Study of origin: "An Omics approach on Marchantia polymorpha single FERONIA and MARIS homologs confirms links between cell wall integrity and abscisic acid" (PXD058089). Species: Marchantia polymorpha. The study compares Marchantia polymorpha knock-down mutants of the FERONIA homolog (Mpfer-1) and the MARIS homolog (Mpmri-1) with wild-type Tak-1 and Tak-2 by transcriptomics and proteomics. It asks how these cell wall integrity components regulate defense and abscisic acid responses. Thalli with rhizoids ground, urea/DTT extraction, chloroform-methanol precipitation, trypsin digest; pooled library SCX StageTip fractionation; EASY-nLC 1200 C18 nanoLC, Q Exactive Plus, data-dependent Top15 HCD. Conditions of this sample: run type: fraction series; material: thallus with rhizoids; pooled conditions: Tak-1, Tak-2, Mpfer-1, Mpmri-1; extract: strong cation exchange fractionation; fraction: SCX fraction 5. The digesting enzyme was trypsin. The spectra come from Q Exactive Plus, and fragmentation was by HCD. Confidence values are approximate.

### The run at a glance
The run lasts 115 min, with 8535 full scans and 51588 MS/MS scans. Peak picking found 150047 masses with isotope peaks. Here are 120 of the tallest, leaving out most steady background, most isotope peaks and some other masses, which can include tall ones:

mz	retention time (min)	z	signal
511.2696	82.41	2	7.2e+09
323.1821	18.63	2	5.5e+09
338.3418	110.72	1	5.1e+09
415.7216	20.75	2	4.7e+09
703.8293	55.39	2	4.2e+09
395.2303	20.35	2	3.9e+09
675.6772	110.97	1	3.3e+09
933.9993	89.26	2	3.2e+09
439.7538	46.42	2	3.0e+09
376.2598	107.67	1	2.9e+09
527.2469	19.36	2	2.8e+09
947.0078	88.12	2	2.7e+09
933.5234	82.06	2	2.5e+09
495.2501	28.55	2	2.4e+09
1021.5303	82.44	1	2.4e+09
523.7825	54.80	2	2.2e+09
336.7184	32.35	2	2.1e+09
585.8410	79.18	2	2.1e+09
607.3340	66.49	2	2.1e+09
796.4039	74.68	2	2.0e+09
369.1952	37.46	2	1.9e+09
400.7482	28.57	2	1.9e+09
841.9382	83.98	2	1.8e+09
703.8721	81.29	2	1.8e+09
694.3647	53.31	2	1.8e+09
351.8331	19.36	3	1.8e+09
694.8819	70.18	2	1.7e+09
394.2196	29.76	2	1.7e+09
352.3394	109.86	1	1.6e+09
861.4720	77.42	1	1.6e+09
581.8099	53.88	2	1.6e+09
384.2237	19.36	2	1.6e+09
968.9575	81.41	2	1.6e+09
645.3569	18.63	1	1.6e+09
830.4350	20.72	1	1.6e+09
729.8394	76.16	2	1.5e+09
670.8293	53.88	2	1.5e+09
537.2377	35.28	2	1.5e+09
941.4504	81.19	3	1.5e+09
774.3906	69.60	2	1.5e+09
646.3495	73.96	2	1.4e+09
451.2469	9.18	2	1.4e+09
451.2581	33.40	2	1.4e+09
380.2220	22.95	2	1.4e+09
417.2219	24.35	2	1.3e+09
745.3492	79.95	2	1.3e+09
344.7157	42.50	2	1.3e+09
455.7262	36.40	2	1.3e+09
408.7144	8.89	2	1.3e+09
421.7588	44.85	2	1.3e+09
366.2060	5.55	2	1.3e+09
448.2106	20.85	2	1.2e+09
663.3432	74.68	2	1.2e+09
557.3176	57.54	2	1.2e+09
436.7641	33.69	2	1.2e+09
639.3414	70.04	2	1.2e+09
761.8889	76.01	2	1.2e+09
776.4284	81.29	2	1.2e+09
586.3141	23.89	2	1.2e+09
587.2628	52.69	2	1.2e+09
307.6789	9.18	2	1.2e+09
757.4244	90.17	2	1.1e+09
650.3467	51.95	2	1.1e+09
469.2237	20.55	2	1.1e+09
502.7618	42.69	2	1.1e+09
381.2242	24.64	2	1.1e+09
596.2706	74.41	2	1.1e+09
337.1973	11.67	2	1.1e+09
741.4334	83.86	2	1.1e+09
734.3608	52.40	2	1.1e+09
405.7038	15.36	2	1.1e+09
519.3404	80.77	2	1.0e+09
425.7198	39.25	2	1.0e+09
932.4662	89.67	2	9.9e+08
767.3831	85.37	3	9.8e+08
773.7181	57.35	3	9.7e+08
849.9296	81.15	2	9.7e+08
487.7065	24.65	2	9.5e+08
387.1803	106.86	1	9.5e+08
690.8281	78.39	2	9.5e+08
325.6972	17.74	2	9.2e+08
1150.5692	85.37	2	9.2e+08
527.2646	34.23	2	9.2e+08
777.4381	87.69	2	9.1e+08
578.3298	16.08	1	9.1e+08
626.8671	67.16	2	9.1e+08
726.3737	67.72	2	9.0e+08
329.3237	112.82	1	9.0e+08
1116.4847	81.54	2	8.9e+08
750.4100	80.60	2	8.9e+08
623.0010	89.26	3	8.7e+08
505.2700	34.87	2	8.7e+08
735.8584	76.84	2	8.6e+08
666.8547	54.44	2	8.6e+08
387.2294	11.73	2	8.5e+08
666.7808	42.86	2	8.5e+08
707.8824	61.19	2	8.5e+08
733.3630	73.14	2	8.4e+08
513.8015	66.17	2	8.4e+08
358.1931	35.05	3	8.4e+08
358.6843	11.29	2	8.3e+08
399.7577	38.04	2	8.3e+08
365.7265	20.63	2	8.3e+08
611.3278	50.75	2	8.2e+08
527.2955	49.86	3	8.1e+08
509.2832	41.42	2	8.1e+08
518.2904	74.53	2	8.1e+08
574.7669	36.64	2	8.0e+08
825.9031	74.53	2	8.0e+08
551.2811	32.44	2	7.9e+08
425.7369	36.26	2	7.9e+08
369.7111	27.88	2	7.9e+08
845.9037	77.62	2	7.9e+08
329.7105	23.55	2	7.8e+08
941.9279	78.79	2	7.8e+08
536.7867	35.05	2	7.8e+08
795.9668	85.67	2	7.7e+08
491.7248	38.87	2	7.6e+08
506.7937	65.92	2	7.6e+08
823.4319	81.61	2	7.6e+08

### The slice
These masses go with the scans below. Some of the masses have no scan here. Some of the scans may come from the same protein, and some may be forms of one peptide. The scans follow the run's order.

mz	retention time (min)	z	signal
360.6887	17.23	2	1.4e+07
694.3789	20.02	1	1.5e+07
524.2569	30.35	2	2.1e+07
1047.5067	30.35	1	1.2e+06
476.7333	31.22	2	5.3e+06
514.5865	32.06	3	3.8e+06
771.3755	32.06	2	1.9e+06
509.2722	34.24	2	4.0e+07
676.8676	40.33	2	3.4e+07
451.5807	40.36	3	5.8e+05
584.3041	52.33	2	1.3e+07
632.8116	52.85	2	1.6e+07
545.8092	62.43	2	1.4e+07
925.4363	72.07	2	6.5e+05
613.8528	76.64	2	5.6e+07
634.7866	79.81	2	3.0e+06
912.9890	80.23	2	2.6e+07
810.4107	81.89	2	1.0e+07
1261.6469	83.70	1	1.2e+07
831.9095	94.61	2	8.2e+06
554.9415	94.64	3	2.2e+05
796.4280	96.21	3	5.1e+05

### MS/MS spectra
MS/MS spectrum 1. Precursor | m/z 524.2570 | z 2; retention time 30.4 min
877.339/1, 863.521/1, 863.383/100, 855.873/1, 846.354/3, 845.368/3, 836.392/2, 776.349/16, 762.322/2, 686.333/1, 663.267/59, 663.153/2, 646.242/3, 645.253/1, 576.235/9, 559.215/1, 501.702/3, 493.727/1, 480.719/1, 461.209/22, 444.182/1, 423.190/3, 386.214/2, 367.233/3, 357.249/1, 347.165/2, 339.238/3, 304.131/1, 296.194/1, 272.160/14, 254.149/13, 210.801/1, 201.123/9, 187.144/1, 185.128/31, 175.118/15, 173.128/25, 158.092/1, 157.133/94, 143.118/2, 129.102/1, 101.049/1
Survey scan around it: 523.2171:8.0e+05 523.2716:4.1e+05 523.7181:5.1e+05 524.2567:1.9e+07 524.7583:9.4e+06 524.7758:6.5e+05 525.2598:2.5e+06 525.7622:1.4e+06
Call: AISISDNGDR
Reliability: almost certain, 99%
Protein: MSP domain-containing protein (AXG93_3005s1240, A0A176WLE5)
Peak annotations: 863.383 y8, 157.133 a2, 663.267 y6, 185.128 b2, 173.128 int IS-CO, 461.209 y4, 776.349 y7, 175.118 y1, 272.160 b3, 254.149 b3-H2O, 576.235 y5, 201.123 int IS, 845.368 y8-H2O, 423.190 y8-H2O 2+, 846.354 y8-NH3, 646.242 y6-NH3, 367.233 b4-H2O, 347.165 y3, 645.253 y6-H2O, 444.182 y4-NH3, 158.092 y1-NH3

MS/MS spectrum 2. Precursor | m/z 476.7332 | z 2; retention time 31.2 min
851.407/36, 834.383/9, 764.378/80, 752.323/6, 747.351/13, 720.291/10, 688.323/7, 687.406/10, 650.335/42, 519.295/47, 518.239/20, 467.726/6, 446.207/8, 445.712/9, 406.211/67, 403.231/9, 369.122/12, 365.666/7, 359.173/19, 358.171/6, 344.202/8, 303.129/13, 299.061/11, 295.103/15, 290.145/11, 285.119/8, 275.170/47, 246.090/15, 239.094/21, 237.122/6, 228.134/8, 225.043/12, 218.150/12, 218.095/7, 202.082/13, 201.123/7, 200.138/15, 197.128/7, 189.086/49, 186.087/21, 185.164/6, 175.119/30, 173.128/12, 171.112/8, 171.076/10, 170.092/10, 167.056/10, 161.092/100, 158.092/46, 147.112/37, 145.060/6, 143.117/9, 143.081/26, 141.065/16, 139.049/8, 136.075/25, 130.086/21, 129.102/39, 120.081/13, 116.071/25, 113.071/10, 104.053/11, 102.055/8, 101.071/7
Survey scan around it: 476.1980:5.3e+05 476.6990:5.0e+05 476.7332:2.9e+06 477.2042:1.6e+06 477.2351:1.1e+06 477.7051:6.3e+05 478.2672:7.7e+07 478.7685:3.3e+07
Call: TSNMIMGAK
Reliability: almost certain, 99%
Protein: Phospholipase D (MARPO_0177s0006, A0A2R6W2A4)
Peak annotations: 161.092 a2, 764.378 y7, 406.211 y4, 189.086 b2, 519.295 y5, 275.170 y3, 650.335 y6, 129.102 y1-H2O, 147.112 y1, 851.407 y8, 130.086 y1-NH3, 359.173 int NMI, 246.090 int NM, 200.138 y2-H2O, 202.082 int SN, 303.129 b3, 747.351 y7-NH3, 218.150 y2, 104.053 imm M, 171.076 b2-H2O, 834.383 y8-NH3, 285.119 b3-H2O, 446.207 int SNMI, 218.095 int NM-CO, 201.123 y2-NH3, 467.726 parent-H2O 2+

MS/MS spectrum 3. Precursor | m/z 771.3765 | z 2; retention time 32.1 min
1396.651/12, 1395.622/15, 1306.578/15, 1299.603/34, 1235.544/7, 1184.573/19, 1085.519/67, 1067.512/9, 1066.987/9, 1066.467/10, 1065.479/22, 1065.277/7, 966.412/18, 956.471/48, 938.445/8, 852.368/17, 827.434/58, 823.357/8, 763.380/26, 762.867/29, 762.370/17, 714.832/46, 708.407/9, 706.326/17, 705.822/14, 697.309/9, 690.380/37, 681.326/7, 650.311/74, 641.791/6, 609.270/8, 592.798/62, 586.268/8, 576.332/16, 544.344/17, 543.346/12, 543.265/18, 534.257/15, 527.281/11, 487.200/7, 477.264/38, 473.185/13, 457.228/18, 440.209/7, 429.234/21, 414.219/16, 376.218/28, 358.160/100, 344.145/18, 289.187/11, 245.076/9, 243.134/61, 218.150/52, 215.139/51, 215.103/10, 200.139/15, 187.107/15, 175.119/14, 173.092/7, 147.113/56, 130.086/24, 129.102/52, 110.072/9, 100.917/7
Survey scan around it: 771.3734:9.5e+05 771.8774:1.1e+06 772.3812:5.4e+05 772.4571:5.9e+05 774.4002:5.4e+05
Call: IEDVEEHNVTSAAK
Reliability: almost certain, 99%
Protein: Exonuclease domain-containing protein (Mp_1g15620, A0AAF6AQI8)
Peak annotations: 358.160 b3, 650.311 y12 2+, 1085.519 y10, 592.798 y11 2+, 243.134 b2, 827.434 y8, 147.113 y1, 218.150 y2, 129.102 y1-H2O, 215.139 a2, 956.471 y9, 714.832 y13 2+, 477.264 y5, 690.380 y7, 1299.603 y12, 762.867 parent-NH3 2+, 376.218 y4, 130.086 y1-NH3, 1065.479 b9, 429.234 a4, 1184.573 y11, 543.265 y10 2+, 457.228 b4, 344.145 int EDV, 966.412 b8, 706.326 y13-NH3 2+, 762.370 parent-H2O 2+, 852.368 b7, 576.332 y6, 414.219 y8 2+, 1395.622 b13, 187.107 int DV-CO, 200.139 y2-H2O, 534.257 y10-H2O 2+, 1306.578 b12-H2O, 705.822 y13-H2O 2+, 473.185 int EDVE, 289.187 y3, 215.103 int DV, 245.076 int ED, 110.072 imm H, 697.309 b6-H2O, 1067.512 y10-H2O, 586.268 b5, 1235.544 b11-H2O, 641.791 y12-NH3 2+

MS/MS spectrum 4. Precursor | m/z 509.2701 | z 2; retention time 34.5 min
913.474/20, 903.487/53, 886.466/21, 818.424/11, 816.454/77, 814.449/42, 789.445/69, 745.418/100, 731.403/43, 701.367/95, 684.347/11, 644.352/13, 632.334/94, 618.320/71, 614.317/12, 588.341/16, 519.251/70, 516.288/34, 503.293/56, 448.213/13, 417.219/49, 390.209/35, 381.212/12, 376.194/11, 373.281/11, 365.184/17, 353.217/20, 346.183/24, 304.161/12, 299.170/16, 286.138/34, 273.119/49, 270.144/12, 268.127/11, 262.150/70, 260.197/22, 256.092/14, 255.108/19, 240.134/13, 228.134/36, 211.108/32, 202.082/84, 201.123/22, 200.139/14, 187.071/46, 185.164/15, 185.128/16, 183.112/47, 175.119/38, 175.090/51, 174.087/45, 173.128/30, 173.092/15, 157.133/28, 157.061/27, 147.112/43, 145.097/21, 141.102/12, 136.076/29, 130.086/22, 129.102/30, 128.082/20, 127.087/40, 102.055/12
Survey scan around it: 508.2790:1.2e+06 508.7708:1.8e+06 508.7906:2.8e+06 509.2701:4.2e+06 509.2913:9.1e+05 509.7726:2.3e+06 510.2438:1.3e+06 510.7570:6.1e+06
Call: NSALELSQR
Reliability: almost certain, 99%
Protein: MSP domain-containing protein (AXG93_3005s1240, A0A176WLE5)
Peak annotations: 745.418 y6, 632.334 y5, 202.082 b2, 816.454 y7, 503.293 y4, 903.487 y8, 273.119 b3, 174.087 a2, 175.119 y1, 390.209 y3, 886.466 y8-NH3, 255.108 b3-H2O, 256.092 b3-NH3, 102.055 imm E

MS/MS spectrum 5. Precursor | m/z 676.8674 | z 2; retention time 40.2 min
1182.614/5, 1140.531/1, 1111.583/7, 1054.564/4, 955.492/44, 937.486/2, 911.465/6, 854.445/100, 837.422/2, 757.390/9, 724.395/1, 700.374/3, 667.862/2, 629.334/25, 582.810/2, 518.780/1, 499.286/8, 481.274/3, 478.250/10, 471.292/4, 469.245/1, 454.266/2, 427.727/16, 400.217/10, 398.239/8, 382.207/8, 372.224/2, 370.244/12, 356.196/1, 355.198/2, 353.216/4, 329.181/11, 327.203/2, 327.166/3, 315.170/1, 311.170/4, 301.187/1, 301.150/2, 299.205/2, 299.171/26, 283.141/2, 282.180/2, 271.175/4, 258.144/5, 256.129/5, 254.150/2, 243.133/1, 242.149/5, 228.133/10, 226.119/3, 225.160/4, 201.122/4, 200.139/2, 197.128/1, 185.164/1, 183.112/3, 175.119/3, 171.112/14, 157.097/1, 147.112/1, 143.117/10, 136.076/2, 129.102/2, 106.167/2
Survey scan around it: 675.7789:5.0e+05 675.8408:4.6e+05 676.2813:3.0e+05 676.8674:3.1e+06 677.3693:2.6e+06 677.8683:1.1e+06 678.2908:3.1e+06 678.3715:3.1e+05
Call: AVAGVTPGAPGSNVR
Reliability: almost certain, 99%
Protein: Ubiquitin-like domain-containing protein (Mp_7g19730, A0AAF6C1J3)
Peak annotations: 854.445 y9, 955.492 y10, 299.171 b4, 629.334 y6, 427.727 y9 2+, 171.112 b2, 370.244 a5, 329.181 int AGVT, 478.250 y10 2+, 143.117 a2, 228.133 int VAG, 757.390 y8, 398.239 b5, 499.286 b6, 1111.583 y12, 258.144 int GVT, 1182.614 y13, 242.149 b3, 256.129 int TPG, 271.175 a4, 1054.564 y11, 471.292 a6, 201.122 int VT, 481.274 b6-H2O, 183.112 int VT-H2O, 700.374 y7, 226.119 int PGA, 175.119 y1, 327.166 int TPGA, 582.810 y13-H2O 2+, 129.102 int GV-CO, 837.422 y9-NH3, 355.198 int GVTP, 327.203 int VAGV, 283.141 int GAPG, 667.862 parent-H2O 2+, 301.150 int SNV, 937.486 y10-H2O, 157.097 int GV, 724.395 b9, 518.780 y11-H2O 2+, 469.245 y10-H2O 2+

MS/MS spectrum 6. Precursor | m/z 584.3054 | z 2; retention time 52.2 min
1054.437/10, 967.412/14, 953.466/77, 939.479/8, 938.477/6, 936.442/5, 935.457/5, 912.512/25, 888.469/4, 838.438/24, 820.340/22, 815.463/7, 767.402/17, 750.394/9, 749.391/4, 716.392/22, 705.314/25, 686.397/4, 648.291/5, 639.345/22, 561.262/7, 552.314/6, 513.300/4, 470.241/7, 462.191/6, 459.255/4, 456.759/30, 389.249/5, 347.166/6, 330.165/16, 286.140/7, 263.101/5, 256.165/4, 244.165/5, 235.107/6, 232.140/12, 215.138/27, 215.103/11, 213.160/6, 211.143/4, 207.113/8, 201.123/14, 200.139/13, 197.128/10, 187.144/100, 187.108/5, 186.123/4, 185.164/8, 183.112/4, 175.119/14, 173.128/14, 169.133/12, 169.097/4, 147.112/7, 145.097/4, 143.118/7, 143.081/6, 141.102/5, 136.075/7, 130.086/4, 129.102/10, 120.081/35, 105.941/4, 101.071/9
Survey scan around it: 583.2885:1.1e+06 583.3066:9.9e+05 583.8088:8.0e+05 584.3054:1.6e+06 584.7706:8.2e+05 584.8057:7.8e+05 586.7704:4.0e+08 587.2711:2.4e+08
Call: TLDAQSYTLR
Reliability: almost certain, 99%
Protein: Ubiquitin-like domain-containing protein (Mp_7g19730, A0AAF6C1J3)
Peak annotations: 187.144 a2, 953.466 y8, 215.138 b2, 838.438 y7, 639.345 y5, 767.402 y6, 330.165 b3, 175.119 y1, 197.128 b2-H2O, 101.071 imm Q, 136.075 imm Y, 552.314 y4, 389.249 y3, 935.457 y8-H2O, 936.442 y8-NH3, 749.391 y6-H2O

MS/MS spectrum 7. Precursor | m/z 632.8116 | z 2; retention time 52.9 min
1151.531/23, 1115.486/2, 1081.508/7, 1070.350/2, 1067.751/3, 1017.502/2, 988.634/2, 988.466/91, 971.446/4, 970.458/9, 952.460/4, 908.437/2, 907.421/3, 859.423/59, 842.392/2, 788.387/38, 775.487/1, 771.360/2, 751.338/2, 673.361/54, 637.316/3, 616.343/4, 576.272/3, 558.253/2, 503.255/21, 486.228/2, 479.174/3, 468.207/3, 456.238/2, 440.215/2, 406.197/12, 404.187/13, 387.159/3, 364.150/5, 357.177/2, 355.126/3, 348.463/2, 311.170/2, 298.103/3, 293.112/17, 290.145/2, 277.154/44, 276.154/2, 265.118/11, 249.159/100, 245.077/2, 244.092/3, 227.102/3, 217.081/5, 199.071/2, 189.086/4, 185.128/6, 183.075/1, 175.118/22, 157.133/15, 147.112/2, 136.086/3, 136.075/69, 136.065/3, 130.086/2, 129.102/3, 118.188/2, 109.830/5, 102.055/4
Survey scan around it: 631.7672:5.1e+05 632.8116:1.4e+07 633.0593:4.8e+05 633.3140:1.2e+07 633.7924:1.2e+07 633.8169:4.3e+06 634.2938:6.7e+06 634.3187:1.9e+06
Call: IYEADGLVNDR
Reliability: almost certain, 99%
Protein: Phospholipase D (MARPO_0177s0006, A0A2R6W2A4)
Peak annotations: 249.159 a2, 988.466 y9, 136.075 imm Y, 859.423 y8, 673.361 y6, 277.154 b2, 788.387 y7, 1151.531 y10, 175.118 y1, 503.255 y4, 293.112 int YE, 404.187 y3, 406.197 b3, 265.118 int YE-CO, 970.458 y9-H2O, 364.150 int YEA, 616.343 y5, 971.446 y9-NH3, 102.055 imm E, 576.272 y10 2+, 387.159 y3-NH3, 479.174 int YEAD, 244.092 int ADG, 771.360 y7-NH3, 486.228 y4-NH3, 842.392 y8-NH3, 357.177 int ADGL, 290.145 y2

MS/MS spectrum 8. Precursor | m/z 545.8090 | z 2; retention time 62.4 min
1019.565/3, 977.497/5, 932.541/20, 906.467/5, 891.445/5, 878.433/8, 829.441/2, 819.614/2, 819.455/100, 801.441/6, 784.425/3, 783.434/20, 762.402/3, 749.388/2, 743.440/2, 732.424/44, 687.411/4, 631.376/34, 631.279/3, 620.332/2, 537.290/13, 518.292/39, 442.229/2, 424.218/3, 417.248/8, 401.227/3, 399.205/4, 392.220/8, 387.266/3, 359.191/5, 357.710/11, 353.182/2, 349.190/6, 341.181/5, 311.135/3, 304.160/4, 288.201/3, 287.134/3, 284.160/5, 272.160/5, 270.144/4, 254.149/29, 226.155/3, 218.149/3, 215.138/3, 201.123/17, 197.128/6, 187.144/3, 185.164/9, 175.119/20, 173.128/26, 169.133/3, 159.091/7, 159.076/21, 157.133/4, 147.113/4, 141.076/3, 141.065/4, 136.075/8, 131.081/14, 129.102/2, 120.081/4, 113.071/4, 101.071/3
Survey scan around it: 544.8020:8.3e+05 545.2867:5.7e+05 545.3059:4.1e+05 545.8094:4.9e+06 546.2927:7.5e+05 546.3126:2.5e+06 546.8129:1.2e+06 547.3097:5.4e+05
Call: ASLSTLTLER
Reliability: almost certain, 99%
Protein: MSP domain-containing protein (AXG93_3005s1240, A0A176WLE5)
Peak annotations: 819.455 y7, 732.424 y6, 518.292 y4, 631.376 y5, 254.149 b3-H2O, 173.128 int SL-CO, 159.076 b2, 175.119 y1, 932.541 y8, 201.123 int SL, 131.081 a2, 537.290 parent-NH3 2+, 357.710 y6-H2O 2+, 417.248 y3, 801.441 y7-H2O, 197.128 int TL-H2O, 272.160 b3, 341.181 b4-H2O, 359.191 b4, 304.160 y2, 141.065 b2-H2O, 215.138 int TL, 287.134 y2-NH3, 1019.565 y9, 401.227 y7-H2O 2+, 187.144 int TL-CO, 442.229 b5-H2O

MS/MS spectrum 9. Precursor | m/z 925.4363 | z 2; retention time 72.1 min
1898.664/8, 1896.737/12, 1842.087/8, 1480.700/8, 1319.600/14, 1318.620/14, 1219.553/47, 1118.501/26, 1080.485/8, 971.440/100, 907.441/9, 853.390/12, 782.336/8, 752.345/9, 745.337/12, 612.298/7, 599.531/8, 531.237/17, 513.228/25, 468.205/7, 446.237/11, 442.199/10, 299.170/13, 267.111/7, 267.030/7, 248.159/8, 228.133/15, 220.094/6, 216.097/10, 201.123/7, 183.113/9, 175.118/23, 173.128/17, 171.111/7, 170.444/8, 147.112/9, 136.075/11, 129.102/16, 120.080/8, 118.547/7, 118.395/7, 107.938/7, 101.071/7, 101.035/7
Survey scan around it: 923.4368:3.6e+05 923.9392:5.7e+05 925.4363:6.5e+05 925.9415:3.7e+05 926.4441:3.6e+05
Call: SIDSGAVTFPESPDEAAR at M+1
Reliability: highly likely, 90%
Protein: Phospholipase D (MARPO_0177s0006, A0A2R6W2A4)
Peak annotations: 971.440 y9, 1219.553 y11, 1118.501 y10, 513.228 b6-H2O, 175.118 y1, 173.128 a2, 531.237 b6, 228.133 int GAV, 1318.620 y12, 745.337 y7, 446.237 y4, 216.097 int SGA, 183.113 b2-H2O, 120.080 imm F, 201.123 b2, 171.111 int AV, 612.298 b7-H2O

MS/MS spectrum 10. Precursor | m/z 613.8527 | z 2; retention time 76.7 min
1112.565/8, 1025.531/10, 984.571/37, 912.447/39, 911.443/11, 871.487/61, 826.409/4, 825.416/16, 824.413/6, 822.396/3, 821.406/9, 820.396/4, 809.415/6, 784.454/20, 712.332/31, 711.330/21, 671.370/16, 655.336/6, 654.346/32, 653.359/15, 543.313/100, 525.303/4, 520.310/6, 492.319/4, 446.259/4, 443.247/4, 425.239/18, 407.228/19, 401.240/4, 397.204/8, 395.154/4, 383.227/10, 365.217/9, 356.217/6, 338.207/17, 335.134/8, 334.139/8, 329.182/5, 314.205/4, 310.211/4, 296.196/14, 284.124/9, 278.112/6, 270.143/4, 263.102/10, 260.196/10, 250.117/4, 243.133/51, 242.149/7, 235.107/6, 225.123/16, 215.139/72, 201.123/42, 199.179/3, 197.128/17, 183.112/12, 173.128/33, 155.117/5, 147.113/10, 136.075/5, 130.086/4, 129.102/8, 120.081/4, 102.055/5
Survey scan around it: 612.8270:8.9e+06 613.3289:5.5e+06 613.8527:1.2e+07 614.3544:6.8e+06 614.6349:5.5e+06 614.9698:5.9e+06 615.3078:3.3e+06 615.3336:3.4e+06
Call: ELLSIQPGELK
Reliability: almost certain, 99%
Protein: MSP domain-containing protein (AXG93_3005s1240, A0A176WLE5)
Peak annotations: 543.313 y5, 215.139 a2, 871.487 y8, 243.133 b2, 984.571 y9, 654.346 y6-NH3, 784.454 y7, 425.239 b4-H2O, 338.207 b3-H2O, 671.370 y6, 225.123 b2-H2O, 653.359 y6-H2O, 260.196 y2, 147.113 y1, 284.124 int PGE, 129.102 y1-H2O, 242.149 int IQ, 356.217 b3, 102.055 a1, 329.182 int SIQ, 525.303 y5-H2O, 446.259 y4, 443.247 b4, 130.086 y1-NH3
Likely interfering peptide: LSISLGSSDFAK, charge 2, m/z 612.83; its peaks: 201.123 b2, 314.205 b3, 365.217 y3, 401.240 b4, 711.330 y7, 824.413 y8, 911.443 y9

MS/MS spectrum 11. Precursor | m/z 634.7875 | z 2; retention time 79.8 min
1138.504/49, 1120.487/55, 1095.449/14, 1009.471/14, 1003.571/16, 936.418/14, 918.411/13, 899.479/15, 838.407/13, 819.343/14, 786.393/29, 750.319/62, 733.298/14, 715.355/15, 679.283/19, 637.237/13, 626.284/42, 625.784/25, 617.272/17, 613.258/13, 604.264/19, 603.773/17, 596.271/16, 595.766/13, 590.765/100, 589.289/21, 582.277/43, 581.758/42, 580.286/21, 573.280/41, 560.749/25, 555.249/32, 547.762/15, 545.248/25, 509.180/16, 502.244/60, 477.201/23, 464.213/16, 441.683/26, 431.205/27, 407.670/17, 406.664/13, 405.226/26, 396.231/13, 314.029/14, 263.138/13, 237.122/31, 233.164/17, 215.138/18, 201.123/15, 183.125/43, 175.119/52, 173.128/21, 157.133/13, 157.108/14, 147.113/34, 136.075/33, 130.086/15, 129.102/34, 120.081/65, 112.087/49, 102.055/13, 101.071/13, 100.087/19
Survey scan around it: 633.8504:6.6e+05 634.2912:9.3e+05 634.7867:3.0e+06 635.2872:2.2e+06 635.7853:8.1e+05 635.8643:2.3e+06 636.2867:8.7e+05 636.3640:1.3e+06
Call: unknown

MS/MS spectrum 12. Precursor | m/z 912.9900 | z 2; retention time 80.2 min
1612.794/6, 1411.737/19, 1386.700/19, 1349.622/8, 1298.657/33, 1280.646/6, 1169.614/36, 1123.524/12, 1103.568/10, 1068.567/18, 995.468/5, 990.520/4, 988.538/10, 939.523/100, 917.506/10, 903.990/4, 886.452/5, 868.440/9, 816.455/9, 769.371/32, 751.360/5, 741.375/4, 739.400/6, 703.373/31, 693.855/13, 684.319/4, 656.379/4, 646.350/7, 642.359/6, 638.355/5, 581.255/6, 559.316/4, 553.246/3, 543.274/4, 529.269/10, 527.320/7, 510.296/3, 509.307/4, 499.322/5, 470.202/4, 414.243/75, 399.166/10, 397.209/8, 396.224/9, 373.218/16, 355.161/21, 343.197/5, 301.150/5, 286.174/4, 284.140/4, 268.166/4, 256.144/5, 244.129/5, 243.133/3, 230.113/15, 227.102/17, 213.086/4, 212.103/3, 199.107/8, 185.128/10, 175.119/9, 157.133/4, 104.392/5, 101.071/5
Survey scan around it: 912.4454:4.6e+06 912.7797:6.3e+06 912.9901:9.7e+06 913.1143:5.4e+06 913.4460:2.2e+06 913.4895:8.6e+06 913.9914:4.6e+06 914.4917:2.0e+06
Call: LATQLETEPSLLDPAAR
Reliability: almost certain, 99%
Protein: Ubiquitin-like domain-containing protein (Mp_7g19730, A0AAF6C1J3)
Peak annotations: 939.523 y9, 414.243 y4, 1169.614 y11, 1298.657 y12, 355.161 int DPAA, 1411.737 b13, 1068.567 y10, 227.102 int EP, 230.113 int TQ, 185.128 b2, 529.269 y5, 396.224 b4-H2O, 175.119 y1, 868.440 b8-H2O, 397.209 b4-NH3, 199.107 int EP-CO, 527.320 b5, 642.359 y6, 1280.646 y12-H2O, 739.400 b7-H2O, 343.197 int TQL, 101.071 imm Q, 638.355 b6-H2O, 301.150 int ATQ, 886.452 b8, 499.322 a5, 903.990 parent-H2O 2+, 509.307 b5-H2O, 213.086 int DP, 268.166 b3-H2O, 286.174 b3, 157.133 a2, 510.296 b5-NH3, 243.133 int LE, 212.103 int TQ-H2O

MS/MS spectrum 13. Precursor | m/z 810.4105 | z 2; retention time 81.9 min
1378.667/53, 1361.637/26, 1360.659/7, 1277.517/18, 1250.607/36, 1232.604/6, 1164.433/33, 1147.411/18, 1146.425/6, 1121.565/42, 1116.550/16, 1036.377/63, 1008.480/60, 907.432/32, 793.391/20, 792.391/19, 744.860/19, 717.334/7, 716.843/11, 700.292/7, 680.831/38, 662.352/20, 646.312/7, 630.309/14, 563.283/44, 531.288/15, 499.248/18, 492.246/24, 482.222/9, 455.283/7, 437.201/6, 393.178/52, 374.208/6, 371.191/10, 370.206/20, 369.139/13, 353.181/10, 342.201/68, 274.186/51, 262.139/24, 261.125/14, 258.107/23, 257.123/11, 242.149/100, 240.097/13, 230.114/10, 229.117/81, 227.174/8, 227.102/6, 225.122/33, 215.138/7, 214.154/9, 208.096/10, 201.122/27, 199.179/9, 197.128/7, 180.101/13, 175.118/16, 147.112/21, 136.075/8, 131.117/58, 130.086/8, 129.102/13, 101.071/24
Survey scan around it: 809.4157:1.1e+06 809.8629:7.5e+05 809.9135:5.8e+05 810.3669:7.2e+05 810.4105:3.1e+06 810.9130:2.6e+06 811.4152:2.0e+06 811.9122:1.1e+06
Call: LQQELTNMVAVMDK
Reliability: almost certain, 99%
Protein: MSP domain-containing protein (AXG93_3005s1240, A0A176WLE5)
Peak annotations: 242.149 b2, 1008.480 y9, 1378.667 y12, 393.178 y3, 563.283 y5, 1121.565 y10, 680.831 y12-H2O 2+, 1250.607 y11, 225.122 b2-NH3, 907.432 y8, 1361.637 y12-NH3, 492.246 y4, 101.071 imm Q, 262.139 y2, 258.107 int QE, 147.112 y1, 370.206 b3, 793.391 y7, 662.352 y6, 744.860 y13-H2O 2+, 499.248 b4, 129.102 y1-H2O, 240.097 int QE-H2O, 257.123 int QQ, 371.191 int QEL, 353.181 b3-NH3, 230.114 int QE-CO, 482.222 b4-NH3, 214.154 a2, 130.086 y1-NH3, 215.138 int LT, 197.128 int LT-H2O, 1360.659 y12-H2O, 1232.604 y11-H2O

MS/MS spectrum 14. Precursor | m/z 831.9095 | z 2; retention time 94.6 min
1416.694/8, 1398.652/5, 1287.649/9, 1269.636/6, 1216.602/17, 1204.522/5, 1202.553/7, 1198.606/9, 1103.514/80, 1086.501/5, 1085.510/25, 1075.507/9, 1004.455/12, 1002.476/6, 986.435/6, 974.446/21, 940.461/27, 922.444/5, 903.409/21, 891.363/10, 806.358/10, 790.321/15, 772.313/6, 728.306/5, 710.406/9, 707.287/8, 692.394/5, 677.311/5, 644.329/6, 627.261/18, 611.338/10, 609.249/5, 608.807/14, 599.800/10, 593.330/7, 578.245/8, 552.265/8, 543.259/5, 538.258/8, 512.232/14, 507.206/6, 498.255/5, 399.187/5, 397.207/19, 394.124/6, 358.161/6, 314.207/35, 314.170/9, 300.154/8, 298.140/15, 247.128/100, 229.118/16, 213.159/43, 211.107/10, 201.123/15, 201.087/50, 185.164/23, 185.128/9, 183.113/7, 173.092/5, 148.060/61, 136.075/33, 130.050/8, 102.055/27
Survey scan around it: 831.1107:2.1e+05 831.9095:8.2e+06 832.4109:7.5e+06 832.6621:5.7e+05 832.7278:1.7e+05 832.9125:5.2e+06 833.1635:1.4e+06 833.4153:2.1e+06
Call: VLTPAEVDDYLAEVE
Reliability: almost certain, 99%
Protein: Proteasome subunit alpha type (AXG93_3271s1310, A0A176VMP1)
Peak annotations: 247.128 y2, 1103.514 b10, 148.060 y1, 201.087 int AE, 213.159 b2, 314.207 b3, 136.075 imm Y, 102.055 imm E, 940.461 b9, 1085.510 b10-H2O, 185.164 a2, 397.207 int PAEV, 627.261 int PAEVDD, 1216.602 b11, 229.118 y2-H2O, 298.140 int PAE, 512.232 int PAEVD, 611.338 b6, 1287.649 b12, 710.406 b7, 185.128 int LA, 314.170 int LAE, 1198.606 b11-H2O, 130.050 y1-H2O, 300.154 int AEV, 1416.694 b13, 593.330 b6-H2O, 394.124 int DDY, 358.161 y3-H2O, 507.206 int DDYL, 1269.636 b12-H2O, 922.444 b9-H2O, 173.092 int AE-CO, 692.394 b7-H2O, 399.187 int TPAE

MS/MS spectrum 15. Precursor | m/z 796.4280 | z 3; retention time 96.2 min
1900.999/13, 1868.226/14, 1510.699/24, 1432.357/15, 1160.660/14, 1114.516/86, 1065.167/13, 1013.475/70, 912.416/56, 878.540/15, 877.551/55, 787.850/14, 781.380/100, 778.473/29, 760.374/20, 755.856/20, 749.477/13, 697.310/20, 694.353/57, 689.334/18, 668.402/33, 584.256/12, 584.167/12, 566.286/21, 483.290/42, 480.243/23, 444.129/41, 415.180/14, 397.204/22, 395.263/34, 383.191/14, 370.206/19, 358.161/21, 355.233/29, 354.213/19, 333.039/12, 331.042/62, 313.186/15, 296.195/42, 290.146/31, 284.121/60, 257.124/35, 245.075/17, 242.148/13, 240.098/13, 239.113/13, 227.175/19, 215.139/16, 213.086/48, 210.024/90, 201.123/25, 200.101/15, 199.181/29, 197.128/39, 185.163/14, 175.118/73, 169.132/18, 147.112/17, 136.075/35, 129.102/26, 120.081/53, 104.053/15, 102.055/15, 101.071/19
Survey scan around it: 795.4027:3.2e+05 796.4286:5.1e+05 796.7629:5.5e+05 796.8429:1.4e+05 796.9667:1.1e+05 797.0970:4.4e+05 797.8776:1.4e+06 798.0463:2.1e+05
Call: IIQQPVVVPDALTTMSQYLDR
Reliability: almost certain, 99%
Protein: Ubiquitin-like domain-containing protein (Mp_7g19730, A0AAF6C1J3)
Peak annotations: 781.380 y6, 1114.516 y9, 175.118 y1, 1013.475 y8, 284.121 int PDA, 694.353 y5, 912.416 y7, 877.551 b8, 213.086 int PD, 296.195 int PVV, 483.290 b4, 197.128 int PV, 257.124 int QQ, 136.075 imm Y, 395.263 int PVVV, 290.146 y2, 778.473 b7, 199.181 a2, 355.233 b3, 1510.699 y13, 397.204 int PDAL, 566.286 y4, 755.856 y13 2+, 370.206 int IQQ, 227.175 b2, 101.071 imm Q, 169.132 int PV-CO, 215.139 int LT, 104.053 imm M, 1160.660 b11, 383.191 int VPDA, 242.148 int IQ

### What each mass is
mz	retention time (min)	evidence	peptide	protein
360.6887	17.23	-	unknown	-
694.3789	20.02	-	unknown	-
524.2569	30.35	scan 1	AISISDNGDR	MSP domain-containing protein (A0A176WLE5)
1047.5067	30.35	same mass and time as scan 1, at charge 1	AISISDNGDR	MSP domain-containing protein (A0A176WLE5)
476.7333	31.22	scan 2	TSNMIMGAK	Phospholipase D (A0A2R6W2A4)
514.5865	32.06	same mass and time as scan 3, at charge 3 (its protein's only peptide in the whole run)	IEDVEEHNVTSAAK	Exonuclease domain-containing protein (A0AAF6AQI8) (rests on one peptide)
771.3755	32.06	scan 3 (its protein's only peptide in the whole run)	IEDVEEHNVTSAAK	Exonuclease domain-containing protein (A0AAF6AQI8) (rests on one peptide)
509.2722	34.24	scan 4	NSALELSQR	MSP domain-containing protein (A0A176WLE5)
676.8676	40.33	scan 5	AVAGVTPGAPGSNVR	Ubiquitin-like domain-containing protein (A0AAF6C1J3)
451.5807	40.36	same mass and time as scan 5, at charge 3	AVAGVTPGAPGSNVR	Ubiquitin-like domain-containing protein (A0AAF6C1J3)
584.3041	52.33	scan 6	TLDAQSYTLR	Ubiquitin-like domain-containing protein (A0AAF6C1J3)
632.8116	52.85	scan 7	IYEADGLVNDR	Phospholipase D (A0A2R6W2A4)
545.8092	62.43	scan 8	ASLSTLTLER	MSP domain-containing protein (A0A176WLE5)
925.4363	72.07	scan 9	SIDSGAVTFPESPDEAAR at M+1	Phospholipase D (A0A2R6W2A4)
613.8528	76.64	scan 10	ELLSIQPGELK	MSP domain-containing protein (A0A176WLE5)
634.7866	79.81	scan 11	unknown	-
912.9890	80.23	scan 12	LATQLETEPSLLDPAAR	Ubiquitin-like domain-containing protein (A0AAF6C1J3)
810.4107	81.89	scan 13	LQQELTNMVAVMDK	MSP domain-containing protein (A0A176WLE5)
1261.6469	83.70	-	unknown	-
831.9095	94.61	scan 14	VLTPAEVDDYLAEVE	Proteasome subunit alpha type (A0A176VMP1)
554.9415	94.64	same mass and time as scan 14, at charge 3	VLTPAEVDDYLAEVE	Proteasome subunit alpha type (A0A176VMP1)
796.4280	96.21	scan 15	IIQQPVVVPDALTTMSQYLDR	Ubiquitin-like domain-containing protein (A0AAF6C1J3)

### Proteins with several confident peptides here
- Scans 1, 4, 8, 10 and 13: 5 peptides of MSP domain-containing protein (AXG93_3005s1240, A0A176WLE5). These scans cover residues 6-16, 148-157 and 181-213 of its 253 residues.
- Scans 2, 7 and 9: 3 peptides of Phospholipase D (MARPO_0177s0006, A0A2R6W2A4). These scans cover residues 14-24, 282-290 and 477-494 of its 818 residues.
- Scans 5, 6, 12 and 15: 4 peptides of Ubiquitin-like domain-containing protein (Mp_7g19730, A0AAF6C1J3). These scans cover residues 27-36, 254-274, 389-405 and 532-546 of its 1326 residues.